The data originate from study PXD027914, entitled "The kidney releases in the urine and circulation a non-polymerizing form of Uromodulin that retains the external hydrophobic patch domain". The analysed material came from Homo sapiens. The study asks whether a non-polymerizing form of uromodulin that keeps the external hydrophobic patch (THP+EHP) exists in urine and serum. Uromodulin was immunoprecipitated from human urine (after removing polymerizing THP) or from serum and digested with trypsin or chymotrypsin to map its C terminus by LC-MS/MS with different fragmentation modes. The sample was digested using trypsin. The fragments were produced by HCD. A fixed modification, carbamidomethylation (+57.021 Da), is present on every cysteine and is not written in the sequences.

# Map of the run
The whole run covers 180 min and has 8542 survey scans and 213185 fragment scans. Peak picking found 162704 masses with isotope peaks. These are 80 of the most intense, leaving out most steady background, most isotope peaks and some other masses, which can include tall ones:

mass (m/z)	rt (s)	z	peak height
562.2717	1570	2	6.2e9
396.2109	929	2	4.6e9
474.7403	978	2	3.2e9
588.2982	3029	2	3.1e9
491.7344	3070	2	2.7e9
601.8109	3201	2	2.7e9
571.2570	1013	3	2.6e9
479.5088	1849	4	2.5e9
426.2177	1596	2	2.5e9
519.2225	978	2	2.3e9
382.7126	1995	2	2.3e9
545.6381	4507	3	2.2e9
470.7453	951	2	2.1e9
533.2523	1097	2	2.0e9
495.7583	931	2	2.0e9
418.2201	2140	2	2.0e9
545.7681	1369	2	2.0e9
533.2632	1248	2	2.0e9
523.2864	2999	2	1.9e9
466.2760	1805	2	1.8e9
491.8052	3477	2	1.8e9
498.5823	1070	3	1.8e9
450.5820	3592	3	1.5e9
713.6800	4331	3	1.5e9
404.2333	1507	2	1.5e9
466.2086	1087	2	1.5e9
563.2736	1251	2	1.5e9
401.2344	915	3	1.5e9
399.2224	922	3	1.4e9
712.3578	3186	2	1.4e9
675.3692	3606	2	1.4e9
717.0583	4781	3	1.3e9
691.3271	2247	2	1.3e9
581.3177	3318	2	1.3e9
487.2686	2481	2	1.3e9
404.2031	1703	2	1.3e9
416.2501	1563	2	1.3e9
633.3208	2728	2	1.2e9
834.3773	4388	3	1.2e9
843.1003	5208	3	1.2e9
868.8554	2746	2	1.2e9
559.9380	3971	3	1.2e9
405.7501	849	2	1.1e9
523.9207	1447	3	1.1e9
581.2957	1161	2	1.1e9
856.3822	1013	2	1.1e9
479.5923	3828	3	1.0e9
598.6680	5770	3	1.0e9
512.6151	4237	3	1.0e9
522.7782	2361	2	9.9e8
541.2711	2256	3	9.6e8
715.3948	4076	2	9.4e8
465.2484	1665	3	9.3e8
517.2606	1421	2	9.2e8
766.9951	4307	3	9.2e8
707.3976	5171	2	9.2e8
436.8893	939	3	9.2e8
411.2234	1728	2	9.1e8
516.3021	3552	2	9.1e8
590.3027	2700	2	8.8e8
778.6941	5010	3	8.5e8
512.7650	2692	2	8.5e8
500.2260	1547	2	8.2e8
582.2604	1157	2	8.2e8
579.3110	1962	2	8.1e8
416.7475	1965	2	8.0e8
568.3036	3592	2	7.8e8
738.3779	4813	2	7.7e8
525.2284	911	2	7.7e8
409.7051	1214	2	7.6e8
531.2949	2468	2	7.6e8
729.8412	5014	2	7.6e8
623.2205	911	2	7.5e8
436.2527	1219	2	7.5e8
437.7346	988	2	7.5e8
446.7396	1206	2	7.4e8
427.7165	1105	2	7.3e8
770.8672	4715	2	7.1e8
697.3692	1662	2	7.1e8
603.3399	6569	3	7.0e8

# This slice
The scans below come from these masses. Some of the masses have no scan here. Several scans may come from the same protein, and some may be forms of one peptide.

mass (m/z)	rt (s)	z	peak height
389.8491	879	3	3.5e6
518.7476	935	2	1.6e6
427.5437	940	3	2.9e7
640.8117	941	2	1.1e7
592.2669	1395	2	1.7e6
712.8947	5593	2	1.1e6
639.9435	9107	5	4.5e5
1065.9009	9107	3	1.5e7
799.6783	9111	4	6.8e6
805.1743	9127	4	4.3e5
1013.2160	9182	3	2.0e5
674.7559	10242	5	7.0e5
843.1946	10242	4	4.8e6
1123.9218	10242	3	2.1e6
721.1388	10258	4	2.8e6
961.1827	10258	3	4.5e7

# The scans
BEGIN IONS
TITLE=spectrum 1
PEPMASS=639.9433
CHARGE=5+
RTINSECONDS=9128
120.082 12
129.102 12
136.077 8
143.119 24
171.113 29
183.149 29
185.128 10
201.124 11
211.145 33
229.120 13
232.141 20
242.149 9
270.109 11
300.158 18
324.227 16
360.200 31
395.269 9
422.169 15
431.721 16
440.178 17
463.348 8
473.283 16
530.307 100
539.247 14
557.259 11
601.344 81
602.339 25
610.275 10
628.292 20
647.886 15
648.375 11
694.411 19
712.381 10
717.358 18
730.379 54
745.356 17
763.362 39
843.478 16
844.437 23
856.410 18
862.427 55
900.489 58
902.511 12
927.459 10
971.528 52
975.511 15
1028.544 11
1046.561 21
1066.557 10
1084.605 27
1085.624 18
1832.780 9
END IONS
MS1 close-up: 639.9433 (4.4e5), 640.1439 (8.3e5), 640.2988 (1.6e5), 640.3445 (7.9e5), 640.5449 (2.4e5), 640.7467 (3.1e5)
Sequence: EGKEYGVVLAPDGSTVAVEPLLAGLEAGLQGR (prob. 0.90)
Peak labels:
530.307	y5
601.344	y6
900.489	y9
862.427	b8
730.379	y7
971.528	y10
763.362	b7
211.145	int(PL)
360.200	y3
183.149	int(PL-CO)
171.113	int(VA)
1084.605	y11
143.119	int(VA-CO)
844.437	b8-H2O
1046.561	b10
232.141	y2
300.158	int(AVE)
745.356	b7-H2O
324.227	int(PLL)
843.478	y8
431.721	b8²⁺
473.283	y4
647.886	y13²⁺
975.511	b9
229.120	int(VE)
201.124	int(TV)
270.109	int(PDG)
557.259	int(PDGSTV)
1028.544	b10-H2O
185.128	int(LA)
1066.557	y22-H2O²⁺
712.381	y7-H2O
395.269	int(PLLA)
242.149	int(LQ)
136.077	Y immonium

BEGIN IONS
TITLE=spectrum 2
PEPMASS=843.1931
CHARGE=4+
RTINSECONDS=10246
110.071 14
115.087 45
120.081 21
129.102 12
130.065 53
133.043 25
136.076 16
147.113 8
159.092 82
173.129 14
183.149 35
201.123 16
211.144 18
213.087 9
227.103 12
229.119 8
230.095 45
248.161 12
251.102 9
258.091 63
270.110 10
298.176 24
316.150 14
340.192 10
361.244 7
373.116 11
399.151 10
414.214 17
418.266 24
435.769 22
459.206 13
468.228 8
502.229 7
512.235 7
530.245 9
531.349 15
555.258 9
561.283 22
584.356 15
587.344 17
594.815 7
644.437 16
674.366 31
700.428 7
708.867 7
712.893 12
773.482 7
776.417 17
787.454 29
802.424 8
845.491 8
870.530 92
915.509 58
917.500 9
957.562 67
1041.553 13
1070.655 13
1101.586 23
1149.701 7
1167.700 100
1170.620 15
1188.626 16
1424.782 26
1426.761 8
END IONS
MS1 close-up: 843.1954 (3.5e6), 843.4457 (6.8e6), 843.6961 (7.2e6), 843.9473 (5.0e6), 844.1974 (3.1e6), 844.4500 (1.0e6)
Sequence: LYHFLLGAWSLN[+0.9840]ATELDPCPLSPELLGLTK (prob. 0.85); LYHFLLGAWSLNATELDPCPLSPELLGLTK picked at isotope +1 (prob. 0.10)
A deamidated peptide is hard to tell from a heavier isotope of the unmodified one.
Peak labels under the best match:
1167.700	y11
870.530	y8
159.092	W immonium
957.562	y9
258.091	int(PC)
915.509	b8
230.095	int(PC-CO)
183.149	int(PL-CO)
674.366	b5
787.454	b6
1424.782	y13
133.043	C(cam) immonium
418.266	y4
298.176	int(PLS)
1101.586	b9
435.769	y8²⁺
561.283	b4
120.081	F immonium
211.144	int(PL)
414.214	b3
201.123	y4-NH3²⁺
136.076	Y immonium
644.437	y6
1188.626	b10
1170.620	b10-H2O
531.349	y5
584.356	y11²⁺
110.071	H immonium
316.150	int(SLN[+0.9840])
459.206	int(TELD)
1070.655	y10
712.893	y13²⁺
129.102	y1-H2O
248.161	y2
227.103	int(PE)
373.116	int(DPC)
213.087	int(DP)
555.258	int(PCPLS)
147.113	y1
229.119	int(LN[+0.9840])
468.228	int(PCPL)
773.482	y7
708.867	b12²⁺
594.815	b10²⁺
361.244	y3
502.229	int(WSLN[+0.9840])

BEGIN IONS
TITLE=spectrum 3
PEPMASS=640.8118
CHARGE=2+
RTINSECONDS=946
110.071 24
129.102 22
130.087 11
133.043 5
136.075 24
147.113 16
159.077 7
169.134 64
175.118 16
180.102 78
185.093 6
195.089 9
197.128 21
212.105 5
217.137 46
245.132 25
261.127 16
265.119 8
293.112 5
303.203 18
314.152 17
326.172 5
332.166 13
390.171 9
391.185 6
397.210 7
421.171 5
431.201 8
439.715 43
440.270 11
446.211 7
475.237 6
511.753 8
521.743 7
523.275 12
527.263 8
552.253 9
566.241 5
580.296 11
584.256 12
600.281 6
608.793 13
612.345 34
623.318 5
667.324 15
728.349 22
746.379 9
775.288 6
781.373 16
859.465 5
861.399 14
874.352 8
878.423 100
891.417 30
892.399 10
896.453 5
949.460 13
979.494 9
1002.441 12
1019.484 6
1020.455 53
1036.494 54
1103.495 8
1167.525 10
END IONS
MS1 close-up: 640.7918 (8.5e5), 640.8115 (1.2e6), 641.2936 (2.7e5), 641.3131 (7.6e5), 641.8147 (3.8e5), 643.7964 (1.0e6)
Sequence: LMSAPNSGPHNR (prob. 0.99)
Peak labels:
878.423	y8
1036.494	y10
217.137	a2
439.715	y8²⁺
245.132	b2
110.071	H immonium
314.152	b3-H2O
175.118	y1
781.373	y7
667.324	y6
861.399	y8-NH3
332.166	b3
949.460	y9
523.275	y4
580.296	y5
1167.525	y11
431.201	y8-NH3²⁺
159.077	int(SA)
391.185	y7²⁺
475.237	y9²⁺
212.105	int(PN)

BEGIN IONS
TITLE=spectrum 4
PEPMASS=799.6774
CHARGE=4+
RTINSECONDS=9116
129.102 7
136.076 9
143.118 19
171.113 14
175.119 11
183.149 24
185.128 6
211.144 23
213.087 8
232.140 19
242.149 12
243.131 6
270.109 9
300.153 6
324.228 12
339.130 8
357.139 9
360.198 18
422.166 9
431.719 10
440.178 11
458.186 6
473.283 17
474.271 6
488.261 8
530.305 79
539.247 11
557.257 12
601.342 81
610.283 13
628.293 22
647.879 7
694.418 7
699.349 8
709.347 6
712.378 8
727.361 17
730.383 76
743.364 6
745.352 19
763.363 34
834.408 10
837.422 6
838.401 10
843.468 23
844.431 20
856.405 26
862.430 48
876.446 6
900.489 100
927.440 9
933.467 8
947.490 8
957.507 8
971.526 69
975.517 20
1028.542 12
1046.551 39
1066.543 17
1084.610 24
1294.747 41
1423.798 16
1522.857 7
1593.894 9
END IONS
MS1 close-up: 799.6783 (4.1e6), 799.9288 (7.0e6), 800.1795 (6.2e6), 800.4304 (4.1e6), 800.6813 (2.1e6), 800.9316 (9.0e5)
The same neutral mass as scan 1, at another charge and at about the same time. Shared peaks include scan 1's y5, y6, y7, y8, y9, y10, y11 and y13²⁺.
Sequence: EGKEYGVVLAPDGSTVAVEPLLAGLEAGLQGR (prob. 0.99)
Peak labels:
900.489	y9
601.342	y6
530.305	y5
730.383	y7
971.526	y10
862.430	b8
1294.747	y13
1046.551	b10
763.363	b7
183.149	int(PL-CO)
1084.610	y11
211.144	int(PL)
843.468	y8
975.517	b9
232.140	y2
745.352	b7-H2O
143.118	int(VA-CO)
360.198	y3
473.283	y4
1423.798	y14
171.113	int(VA)
557.257	int(PDGSTV)
1028.542	b10-H2O
324.228	int(PLL)
242.149	int(LQ)
175.119	y1
431.719	b8²⁺
1593.894	y16
270.109	int(PDG)
357.139	int(PDGS)
136.076	Y immonium
213.087	int(PD)
957.507	b9-H2O
712.378	y7-H2O
488.261	b9²⁺
647.879	y13²⁺
1522.857	y15
185.128	int(LA)
300.153	int(AVE)
458.186	int(PDGST)
837.422	b17²⁺
743.364	b15-H2O²⁺

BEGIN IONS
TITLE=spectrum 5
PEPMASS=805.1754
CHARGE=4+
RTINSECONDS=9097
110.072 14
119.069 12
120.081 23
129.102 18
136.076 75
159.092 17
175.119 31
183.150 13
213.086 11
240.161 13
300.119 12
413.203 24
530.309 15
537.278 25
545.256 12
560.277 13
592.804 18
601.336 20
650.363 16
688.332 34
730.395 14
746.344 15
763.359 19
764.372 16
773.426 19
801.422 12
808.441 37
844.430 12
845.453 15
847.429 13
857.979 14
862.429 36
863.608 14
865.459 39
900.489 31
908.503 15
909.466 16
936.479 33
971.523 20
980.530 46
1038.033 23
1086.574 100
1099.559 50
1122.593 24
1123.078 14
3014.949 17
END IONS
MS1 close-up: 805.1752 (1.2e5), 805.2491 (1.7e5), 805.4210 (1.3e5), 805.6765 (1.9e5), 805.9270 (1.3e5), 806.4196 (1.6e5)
Sequence: EGKEYGVVLAPDGSTVAVEPLLAGLEAGLQGR and a sodium ion in place of a proton (+21.982 Da), position not fixed by the fragments (prob. 0.40)
Peak labels:
1086.574	y22²⁺
136.076	Y immonium
980.530	y20²⁺
808.441	y16²⁺
862.429	b8
900.489	y9
175.119	y1
1038.033	y21²⁺
601.336	y6
971.523	y10
763.359	b7
746.344	b7-NH3
908.503	y18²⁺
530.309	y5
857.979	y17²⁺
730.395	y7
844.430	b8-H2O
213.086	int(PD)

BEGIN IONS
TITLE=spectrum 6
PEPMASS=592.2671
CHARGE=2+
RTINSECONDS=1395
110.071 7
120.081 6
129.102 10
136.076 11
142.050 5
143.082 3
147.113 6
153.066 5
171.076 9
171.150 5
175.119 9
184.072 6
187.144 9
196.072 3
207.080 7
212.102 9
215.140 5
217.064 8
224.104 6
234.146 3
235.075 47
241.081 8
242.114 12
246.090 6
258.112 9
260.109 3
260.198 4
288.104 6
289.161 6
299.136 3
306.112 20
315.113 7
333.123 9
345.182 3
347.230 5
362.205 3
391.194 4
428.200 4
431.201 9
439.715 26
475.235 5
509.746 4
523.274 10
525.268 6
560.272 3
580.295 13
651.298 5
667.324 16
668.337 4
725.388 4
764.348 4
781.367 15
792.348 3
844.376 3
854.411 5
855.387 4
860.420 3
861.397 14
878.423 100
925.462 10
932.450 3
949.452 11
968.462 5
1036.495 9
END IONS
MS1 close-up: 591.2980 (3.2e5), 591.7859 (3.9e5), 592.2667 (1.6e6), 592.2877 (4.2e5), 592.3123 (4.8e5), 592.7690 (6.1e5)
Against scan 3, the neutral mass is about 97.09 Da lighter. Recurring here: that scan's y5, y6, y7, y8, y8²⁺, y9, y9²⁺ and y10. Moved by the same mass: that scan's b3 to 235.075 (b2 here).
Sequence: M[+15.9949]SAPNSGPHNR (prob. 0.99)
Peak labels:
878.423	y8
235.075	b2
439.715	y8²⁺
306.112	b3
667.324	y6
781.367	y7
861.397	y8-NH3
580.295	y5
242.114	b3-CH4SO
949.452	y9
523.274	y4
1036.495	y10
171.076	b2-CH4SO
431.201	y8-NH3²⁺
175.119	y1
212.102	int(PN)
217.064	b2-H2O
207.080	a2
110.071	H immonium
288.104	b3-H2O
289.161	y2
475.235	y9²⁺
764.348	y7-NH3
509.746	y10-H2O²⁺
299.136	int(PNS)
860.420	y8-H2O
560.272	precursor-CH4SO²⁺

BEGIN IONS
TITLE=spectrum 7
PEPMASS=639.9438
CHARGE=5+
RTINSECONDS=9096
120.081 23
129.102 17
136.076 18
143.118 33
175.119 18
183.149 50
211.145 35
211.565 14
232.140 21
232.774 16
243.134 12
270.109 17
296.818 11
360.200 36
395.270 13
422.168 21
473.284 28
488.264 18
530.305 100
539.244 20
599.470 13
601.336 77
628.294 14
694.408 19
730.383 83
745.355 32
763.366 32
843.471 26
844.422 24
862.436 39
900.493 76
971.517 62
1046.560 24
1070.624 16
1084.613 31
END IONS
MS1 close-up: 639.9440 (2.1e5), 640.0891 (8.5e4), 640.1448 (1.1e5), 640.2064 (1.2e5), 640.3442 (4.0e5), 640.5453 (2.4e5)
Same neutral mass as scan 4, at another charge and at about the same time. Recurring here: that scan's y4, y5, y6, y7, y8, y9, y10 and y11.
Sequence: EGKEYGVVLAPDGSTVAVEPLLAGLEAGLQGR (prob. 0.90)
Peak labels:
530.305	y5
730.383	y7
601.336	y6
900.493	y9
971.517	y10
183.149	int(PL-CO)
862.436	b8
360.200	y3
211.145	int(PL)
763.366	b7
745.355	b7-H2O
1084.613	y11
473.284	y4
843.471	y8
844.422	b8-H2O
1046.560	b10
232.140	y2
175.119	y1
136.076	Y immonium
488.264	b9²⁺
270.109	int(PDG)
243.134	int(LE)

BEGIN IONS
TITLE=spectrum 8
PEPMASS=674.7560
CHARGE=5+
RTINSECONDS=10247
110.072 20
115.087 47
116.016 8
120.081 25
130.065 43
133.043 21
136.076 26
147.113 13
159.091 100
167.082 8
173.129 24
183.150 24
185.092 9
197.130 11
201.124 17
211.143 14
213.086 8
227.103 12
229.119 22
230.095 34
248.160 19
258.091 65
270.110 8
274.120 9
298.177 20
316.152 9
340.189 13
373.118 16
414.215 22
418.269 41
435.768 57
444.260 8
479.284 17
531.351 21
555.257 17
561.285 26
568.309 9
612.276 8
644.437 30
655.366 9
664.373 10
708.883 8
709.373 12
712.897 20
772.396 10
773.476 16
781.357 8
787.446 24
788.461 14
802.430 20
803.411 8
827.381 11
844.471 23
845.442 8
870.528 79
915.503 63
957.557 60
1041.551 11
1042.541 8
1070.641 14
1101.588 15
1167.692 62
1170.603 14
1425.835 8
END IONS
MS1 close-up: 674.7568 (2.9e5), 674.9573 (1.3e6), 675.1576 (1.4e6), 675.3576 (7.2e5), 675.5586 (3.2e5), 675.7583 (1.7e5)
The same neutral mass as scan 2, at another charge and at about the same time. The peaks in common include that scan's y6, y7, y8, y8²⁺, y9, y10, y11 and y13²⁺.
Sequence: LYHFLLGAWSLN[+0.9840]ATELDPCPLSPELLGLTK (prob. 0.60); LYHFLLGAWSLNATELDPCPLSPELLGLTK picked at isotope +1 (prob. 0.25)
A deamidated peptide is hard to tell from a heavier isotope of the unmodified one.
Peak labels under the best match:
159.091	W immonium
870.528	y8
258.091	int(PC)
915.503	b8
1167.692	y11
957.557	y9
435.768	y8²⁺
418.269	y4
230.095	int(PC-CO)
644.437	y6
561.285	b4
136.076	Y immonium
120.081	F immonium
183.150	int(PL-CO)
787.446	b6
844.471	b7
229.119	int(LN[+0.9840])
414.215	b3
133.043	C(cam) immonium
531.351	y5
110.072	H immonium
712.897	y13²⁺
298.177	int(PLS)
248.160	y2
201.124	y4-NH3²⁺
479.284	y9²⁺
555.257	int(PCPLS)
773.476	y7
373.118	int(DPC)
1101.588	b9
1170.603	b10-H2O
1070.641	y10
211.143	int(PL)
340.189	int(PEL)
147.113	y1
227.103	int(PE)
664.373	y12²⁺
655.366	y12-H2O²⁺
185.092	int(SP)
316.152	int(SLN[+0.9840])
274.120	int(WS)
167.082	int(SP-H2O)
708.883	b12²⁺
213.086	int(DP)

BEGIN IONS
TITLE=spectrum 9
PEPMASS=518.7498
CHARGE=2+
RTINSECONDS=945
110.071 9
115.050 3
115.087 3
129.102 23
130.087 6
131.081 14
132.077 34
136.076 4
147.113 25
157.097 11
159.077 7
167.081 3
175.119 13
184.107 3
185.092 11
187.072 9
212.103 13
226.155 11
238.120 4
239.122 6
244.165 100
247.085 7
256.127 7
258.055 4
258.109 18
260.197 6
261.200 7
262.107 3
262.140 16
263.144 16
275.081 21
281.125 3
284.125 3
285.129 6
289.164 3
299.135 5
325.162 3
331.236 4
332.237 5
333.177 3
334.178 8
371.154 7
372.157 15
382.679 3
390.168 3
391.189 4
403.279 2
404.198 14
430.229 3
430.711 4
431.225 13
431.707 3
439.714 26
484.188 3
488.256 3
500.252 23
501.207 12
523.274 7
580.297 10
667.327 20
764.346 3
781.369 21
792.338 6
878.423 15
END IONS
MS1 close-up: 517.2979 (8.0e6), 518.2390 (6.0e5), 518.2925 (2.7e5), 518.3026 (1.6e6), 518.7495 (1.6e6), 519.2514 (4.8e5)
Compared with scan 3, this peptide measures about 244.12 Da lighter. Shared peaks include scan 3's y1, y4, y5, y6, y7, y7²⁺, y8 and y8²⁺.
Sequence: SAPNSGPHNR (prob. 0.99)
Peak labels:
439.714	y8²⁺
781.369	y7
667.327	y6
878.423	y8
131.081	a2
175.119	y1
580.297	y5
110.071	H immonium
523.274	y4
256.127	b3
159.077	b2
299.135	int(PNS)
391.189	y7²⁺
238.120	b3-H2O
430.711	y8-H2O²⁺
289.164	y2
325.162	y6-H2O²⁺
764.346	y7-NH3
281.125	int(PNS-H2O)
382.679	y7-NH3²⁺

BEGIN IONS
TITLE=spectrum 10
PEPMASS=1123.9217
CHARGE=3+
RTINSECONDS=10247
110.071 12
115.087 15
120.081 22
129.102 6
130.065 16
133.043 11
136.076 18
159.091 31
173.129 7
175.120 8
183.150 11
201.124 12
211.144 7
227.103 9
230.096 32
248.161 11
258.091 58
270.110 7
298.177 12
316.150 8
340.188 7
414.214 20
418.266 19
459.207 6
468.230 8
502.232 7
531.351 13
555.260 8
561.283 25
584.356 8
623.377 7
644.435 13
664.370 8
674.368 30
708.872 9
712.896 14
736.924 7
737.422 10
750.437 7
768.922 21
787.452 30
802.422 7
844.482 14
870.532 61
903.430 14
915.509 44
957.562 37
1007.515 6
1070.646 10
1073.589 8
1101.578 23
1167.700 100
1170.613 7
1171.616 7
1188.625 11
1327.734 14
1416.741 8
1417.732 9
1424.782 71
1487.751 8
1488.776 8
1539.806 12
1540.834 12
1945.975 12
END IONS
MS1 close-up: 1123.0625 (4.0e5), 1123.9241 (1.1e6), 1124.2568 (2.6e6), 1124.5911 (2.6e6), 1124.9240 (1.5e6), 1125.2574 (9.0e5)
Same neutral mass as scan 2, at another charge and at about the same time. Shared peaks include that scan's y6, y8, y9, y10, y11, y11²⁺, y13 and y13²⁺.
Sequence: LYHFLLGAWSLN[+0.9840]ATELDPCPLSPELLGLTK (prob. 0.90)
Peak labels:
1167.700	y11
1424.782	y13
870.532	y8
258.091	int(PC)
915.509	b8
957.562	y9
230.096	int(PC-CO)
159.091	W immonium
674.368	b5
787.452	b6
561.283	b4
120.081	F immonium
414.214	b3
418.266	y4
136.076	Y immonium
712.896	y13²⁺
1327.734	y12
531.351	y5
644.435	y6
1539.806	y14
298.177	int(PLS)
201.124	y4-NH3²⁺
110.071	H immonium
1945.975	b17
248.161	y2
183.150	int(PL-CO)
1188.625	b10
133.043	C(cam) immonium
1070.646	y10
708.872	b12²⁺
227.103	int(PE)
555.260	int(PCPLS)
1416.741	b12
664.370	y12²⁺
468.230	int(PCPL)
584.356	y11²⁺
316.150	int(SLN[+0.9840])
502.232	int(WSLN[+0.9840])
340.188	int(PEL)
623.377	int(PELLGL)
1171.616	b10-H2O iso1
211.144	int(PL)
1170.613	b10-H2O
459.207	int(TELD)
129.102	y1-H2O

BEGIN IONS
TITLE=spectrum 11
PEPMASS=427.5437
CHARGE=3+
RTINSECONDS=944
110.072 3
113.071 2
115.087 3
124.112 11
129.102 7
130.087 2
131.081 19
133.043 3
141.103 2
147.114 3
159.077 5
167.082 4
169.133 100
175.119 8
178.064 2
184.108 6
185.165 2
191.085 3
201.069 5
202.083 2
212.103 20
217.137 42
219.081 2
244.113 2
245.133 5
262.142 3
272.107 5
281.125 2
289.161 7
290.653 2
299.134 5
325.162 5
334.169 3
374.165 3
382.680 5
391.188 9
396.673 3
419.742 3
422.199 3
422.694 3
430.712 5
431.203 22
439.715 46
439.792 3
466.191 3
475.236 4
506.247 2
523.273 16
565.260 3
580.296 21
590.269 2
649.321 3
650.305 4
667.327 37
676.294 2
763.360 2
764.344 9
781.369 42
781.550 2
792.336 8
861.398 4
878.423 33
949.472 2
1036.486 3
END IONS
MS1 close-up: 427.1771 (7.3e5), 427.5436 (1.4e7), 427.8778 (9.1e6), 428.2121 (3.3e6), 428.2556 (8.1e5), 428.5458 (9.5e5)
Same neutral mass as scan 3, at another charge and at about the same time. Shared peaks include scan 3's y6, y7, y7²⁺, y8, y8²⁺, y9, y9²⁺ and y10.
Sequence: LMSAPNSGPHNR (prob. 0.99)
Peak labels:
439.715	y8²⁺
217.137	a2
781.369	y7
667.327	y6
878.423	y8
431.203	y8-NH3²⁺
580.296	y5
212.103	int(PN)
131.081	int(SA-CO)
523.273	y4
764.344	y7-NH3
391.188	y7²⁺
175.119	y1
289.161	y2
184.108	int(PN-CO)
299.134	int(PNS)
430.712	y8-H2O²⁺
201.069	int(MS-H2O)
245.133	b2
325.162	y6-H2O²⁺
159.077	int(SA)
382.680	y7-NH3²⁺
475.236	y9²⁺
650.305	y6-NH3
861.398	y8-NH3
1036.486	y10
110.072	H immonium
262.142	y4²⁺
334.169	y6²⁺
649.321	y6-H2O
191.085	int(MS-CO)
281.125	int(PNS-H2O)
219.081	int(MS)
590.269	int(PNSGPH)
202.083	int(NS)
949.472	y9
763.360	y7-H2O
290.653	y5²⁺
506.247	y4-NH3

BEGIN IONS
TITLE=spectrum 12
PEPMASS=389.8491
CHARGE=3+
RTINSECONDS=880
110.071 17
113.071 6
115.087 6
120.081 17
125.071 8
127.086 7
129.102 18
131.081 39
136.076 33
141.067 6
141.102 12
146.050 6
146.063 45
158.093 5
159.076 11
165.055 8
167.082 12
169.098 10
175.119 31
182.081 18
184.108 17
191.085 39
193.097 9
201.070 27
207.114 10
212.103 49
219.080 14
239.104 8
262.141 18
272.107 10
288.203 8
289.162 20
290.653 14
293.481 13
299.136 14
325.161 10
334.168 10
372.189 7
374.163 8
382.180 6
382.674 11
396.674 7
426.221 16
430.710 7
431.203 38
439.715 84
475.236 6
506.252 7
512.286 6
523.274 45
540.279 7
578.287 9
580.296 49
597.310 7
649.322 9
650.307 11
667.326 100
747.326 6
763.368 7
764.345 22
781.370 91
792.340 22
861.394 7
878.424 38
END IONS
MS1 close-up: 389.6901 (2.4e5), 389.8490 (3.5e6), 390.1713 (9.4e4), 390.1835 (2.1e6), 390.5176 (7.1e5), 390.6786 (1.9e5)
Compared with scan 6, the neutral mass is about 15.99 Da lighter. The peaks in common include that scan's y2, y4, y5, y6, y7, y8, y8²⁺ and y9²⁺. Moved by the same mass: that scan's b2 to 219.080.
Sequence: MSAPNSGPHNR (prob. 0.99)
Peak labels:
667.326	y6
781.370	y7
439.715	y8²⁺
212.103	int(PN)
580.296	y5
523.274	y4
131.081	int(SA-CO)
191.085	a2
431.203	y8-NH3²⁺
878.424	y8
175.119	y1
201.070	b2-H2O
764.345	y7-NH3
289.162	y2
262.141	y4²⁺
110.071	H immonium
184.108	int(PN-CO)
426.221	y3
219.080	b2
290.653	y5²⁺
299.136	int(PNS)
293.481	y8³⁺
141.102	int(AP-CO)
159.076	int(SA)
382.674	y7-NH3²⁺
650.307	y6-NH3
325.161	y6-H2O²⁺
334.168	y6²⁺
272.107	b3-H2O
169.098	int(AP)
649.322	y6-H2O
861.394	y8-NH3
430.710	y8-H2O²⁺
506.252	y4-NH3
475.236	y9²⁺
382.180	y7-H2O²⁺
141.067	int(SA-H2O)
158.093	y1-NH3

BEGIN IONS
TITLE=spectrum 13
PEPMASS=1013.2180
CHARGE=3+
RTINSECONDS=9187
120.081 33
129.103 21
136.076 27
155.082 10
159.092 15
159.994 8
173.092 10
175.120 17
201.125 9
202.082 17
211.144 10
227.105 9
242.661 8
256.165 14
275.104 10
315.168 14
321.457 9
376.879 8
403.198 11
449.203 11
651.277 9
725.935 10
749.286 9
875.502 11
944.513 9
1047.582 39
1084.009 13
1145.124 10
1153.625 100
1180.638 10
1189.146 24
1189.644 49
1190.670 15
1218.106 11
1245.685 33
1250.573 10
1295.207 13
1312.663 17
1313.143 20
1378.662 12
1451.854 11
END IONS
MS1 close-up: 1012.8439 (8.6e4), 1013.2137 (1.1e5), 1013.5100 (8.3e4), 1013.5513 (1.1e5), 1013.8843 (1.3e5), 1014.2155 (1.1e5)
Sequence: EYGVVLAPDGSTVAVEPLLAGLEAGLQGRR (prob. 0.90)
Peak labels:
1153.625	y23²⁺
1189.644	y24²⁺ iso1
1047.582	y21²⁺
1245.685	y25²⁺
136.076	Y immonium
1189.146	y24²⁺
175.120	y1
256.165	int(GVV)
449.203	b4
875.502	y17²⁺
211.144	int(PL)
1180.638	y24-NH3²⁺
275.104	b2-H2O
725.935	y14²⁺
201.125	int(TV)
227.105	int(EP)

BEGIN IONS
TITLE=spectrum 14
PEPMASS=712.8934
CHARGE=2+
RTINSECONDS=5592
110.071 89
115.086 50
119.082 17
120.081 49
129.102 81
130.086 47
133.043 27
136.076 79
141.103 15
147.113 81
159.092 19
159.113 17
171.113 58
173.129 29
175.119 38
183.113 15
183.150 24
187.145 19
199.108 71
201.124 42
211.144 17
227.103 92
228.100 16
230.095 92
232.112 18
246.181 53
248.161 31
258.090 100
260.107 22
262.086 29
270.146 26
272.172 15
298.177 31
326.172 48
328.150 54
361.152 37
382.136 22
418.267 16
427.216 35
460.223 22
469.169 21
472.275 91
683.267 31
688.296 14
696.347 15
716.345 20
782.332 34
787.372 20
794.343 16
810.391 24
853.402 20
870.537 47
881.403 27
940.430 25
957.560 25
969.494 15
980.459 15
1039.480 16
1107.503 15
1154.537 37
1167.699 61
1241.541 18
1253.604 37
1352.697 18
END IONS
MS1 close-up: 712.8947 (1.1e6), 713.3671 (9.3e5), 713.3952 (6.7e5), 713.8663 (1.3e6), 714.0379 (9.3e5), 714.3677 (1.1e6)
Against scan 10, this peptide measures about 1944.97 Da lighter. Recurring here: that scan's y2, y4, y8, y9 and y11.
Sequence: PCPLSPELLGLTK (prob. 0.99)
Peak labels:
258.090	b2
230.095	a2
129.102	y1-H2O
147.113	y1
1167.699	y11
130.086	y1-NH3
870.537	y8
427.216	int(LSPE)
248.161	y2
298.177	int(PLS)
133.043	C(cam) immonium
957.560	y9
418.267	y4

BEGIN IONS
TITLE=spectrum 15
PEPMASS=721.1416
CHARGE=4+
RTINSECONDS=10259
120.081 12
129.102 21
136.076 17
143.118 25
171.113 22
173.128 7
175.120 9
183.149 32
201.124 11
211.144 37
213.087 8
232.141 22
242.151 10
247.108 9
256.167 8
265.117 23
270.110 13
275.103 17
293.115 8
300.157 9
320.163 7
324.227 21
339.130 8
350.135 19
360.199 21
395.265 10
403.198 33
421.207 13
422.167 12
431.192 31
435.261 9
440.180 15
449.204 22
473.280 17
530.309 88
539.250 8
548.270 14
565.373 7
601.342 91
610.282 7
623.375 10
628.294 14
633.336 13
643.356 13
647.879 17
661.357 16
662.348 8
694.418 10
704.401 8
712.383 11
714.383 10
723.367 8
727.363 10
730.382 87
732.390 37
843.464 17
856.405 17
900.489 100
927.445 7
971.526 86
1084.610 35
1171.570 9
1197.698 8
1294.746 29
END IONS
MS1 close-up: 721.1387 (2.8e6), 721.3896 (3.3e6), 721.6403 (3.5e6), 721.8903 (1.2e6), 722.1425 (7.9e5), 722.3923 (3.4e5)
Compared with scan 13, the neutral mass is about 156.09 Da lighter. Shared peaks include scan 13's b4 and y1. Moved by the same mass, divided by the ion's charge: scan 13's y14²⁺ to 647.879 (y13²⁺ here).
Sequence: EYGVVLAPDGSTVAVEPLLAGLEAGLQGR (prob. 0.99)
Peak labels:
900.489	y9
601.342	y6
530.309	y5
730.382	y7
971.526	y10
211.144	int(PL)
732.390	b7
1084.610	y11
183.149	int(PL-CO)
431.192	b4-H2O
1294.746	y13
143.118	int(VA-CO)
265.117	a2
171.113	int(VA)
449.204	b4
232.141	y2
360.199	y3
324.227	int(PLL)
350.135	b3
647.879	y13²⁺
843.464	y8
275.103	b2-H2O
473.280	y4
136.076	Y immonium
661.357	b6
548.270	b5
270.110	int(PDG)
421.207	a4
643.356	b6-H2O
712.383	y7-H2O
201.124	int(TV)
242.151	int(LQ)
714.383	b7-H2O
395.265	int(PLLA)
300.157	int(AVE)
1171.570	b12-H2O
175.120	y1
213.087	int(PD)
704.401	a7
1197.698	y12
256.167	int(GVV)
293.115	b2
320.163	int(YGV)
173.128	int(TV-CO)
565.373	int(PLLAGL)

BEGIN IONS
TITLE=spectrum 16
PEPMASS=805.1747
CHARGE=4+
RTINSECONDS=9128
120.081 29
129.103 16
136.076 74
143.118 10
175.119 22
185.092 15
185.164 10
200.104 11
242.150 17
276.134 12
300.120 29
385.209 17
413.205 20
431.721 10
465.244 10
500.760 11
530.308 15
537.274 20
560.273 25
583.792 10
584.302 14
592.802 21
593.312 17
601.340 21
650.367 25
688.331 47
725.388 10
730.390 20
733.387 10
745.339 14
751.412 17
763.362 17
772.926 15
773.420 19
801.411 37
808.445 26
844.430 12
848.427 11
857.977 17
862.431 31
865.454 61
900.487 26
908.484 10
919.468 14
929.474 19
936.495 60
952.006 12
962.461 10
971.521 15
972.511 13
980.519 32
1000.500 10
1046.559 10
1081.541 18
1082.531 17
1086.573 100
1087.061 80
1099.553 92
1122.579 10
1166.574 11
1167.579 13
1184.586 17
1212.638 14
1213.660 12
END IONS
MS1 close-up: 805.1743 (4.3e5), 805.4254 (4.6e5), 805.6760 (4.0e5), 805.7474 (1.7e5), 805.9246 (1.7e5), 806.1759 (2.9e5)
Compared with scan 7, the neutral mass is about 21.99 Da heavier. Shared peaks include that scan's b8, b10, y1, y5, y6, y7, y9 and y10.
Sequence: EGKEYGVVLAPDGSTVAVEPLLAGLEAGLQGR with a sodium ion in place of a proton (+21.982 Da) (unlocalised) (prob. 0.90)
Peak labels:
1086.573	y22²⁺
136.076	Y immonium
980.519	y20²⁺
862.431	b8
900.487	y9
808.445	y16²⁺
175.119	y1
601.340	y6
730.390	y7
763.362	b7
242.150	int(LAG)
857.977	y17²⁺
530.308	y5
971.521	y10
772.926	y15²⁺
745.339	b7-H2O
952.006	y19²⁺
844.430	b8-H2O
908.484	y18²⁺
431.721	b8²⁺
962.461	b19²⁺
1046.559	b10

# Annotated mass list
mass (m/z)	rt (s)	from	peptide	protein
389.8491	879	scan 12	MSAPNSGPHNR	PGLYRP2
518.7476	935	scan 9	SAPNSGPHNR	PGLYRP2
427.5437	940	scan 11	LMSAPNSGPHNR	PGLYRP2
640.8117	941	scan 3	LMSAPNSGPHNR	PGLYRP2
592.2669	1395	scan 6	M[+15.9949]SAPNSGPHNR	PGLYRP2
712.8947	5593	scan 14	PCPLSPELLGLTK	PGLYRP2
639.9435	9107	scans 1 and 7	EGKEYGVVLAPDGSTVAVEPLLAGLEAGLQGR	PGLYRP2
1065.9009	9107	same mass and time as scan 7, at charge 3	EGKEYGVVLAPDGSTVAVEPLLAGLEAGLQGR	PGLYRP2
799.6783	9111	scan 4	EGKEYGVVLAPDGSTVAVEPLLAGLEAGLQGR	PGLYRP2
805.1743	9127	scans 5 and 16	EGKEYGVVLAPDGSTVAVEPLLAGLEAGLQGR and a sodium ion in place of a proton (+21.982 Da), position not fixed by the fragments	PGLYRP2
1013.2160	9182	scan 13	EYGVVLAPDGSTVAVEPLLAGLEAGLQGRR	PGLYRP2
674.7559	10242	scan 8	LYHFLLGAWSLN[+0.9840]ATELDPCPLSPELLGLTK (uncertain)	PGLYRP2
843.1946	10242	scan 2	LYHFLLGAWSLN[+0.9840]ATELDPCPLSPELLGLTK	PGLYRP2
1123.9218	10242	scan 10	LYHFLLGAWSLN[+0.9840]ATELDPCPLSPELLGLTK	PGLYRP2
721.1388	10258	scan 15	EYGVVLAPDGSTVAVEPLLAGLEAGLQGR	PGLYRP2
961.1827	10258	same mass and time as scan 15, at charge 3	EYGVVLAPDGSTVAVEPLLAGLEAGLQGR	PGLYRP2

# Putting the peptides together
- Scans 1, 2, 3, 4, 6, 7, 8, 9, 10, 11, 12, 13, 14, 15 and 16: 8 peptides of N-acetylmuramoyl-L-alanine amidase (PGLYRP2, Q96PD5). These scans cover residues 54-95 and 104-136 of its 576 residues. Scan 5 may belong here too.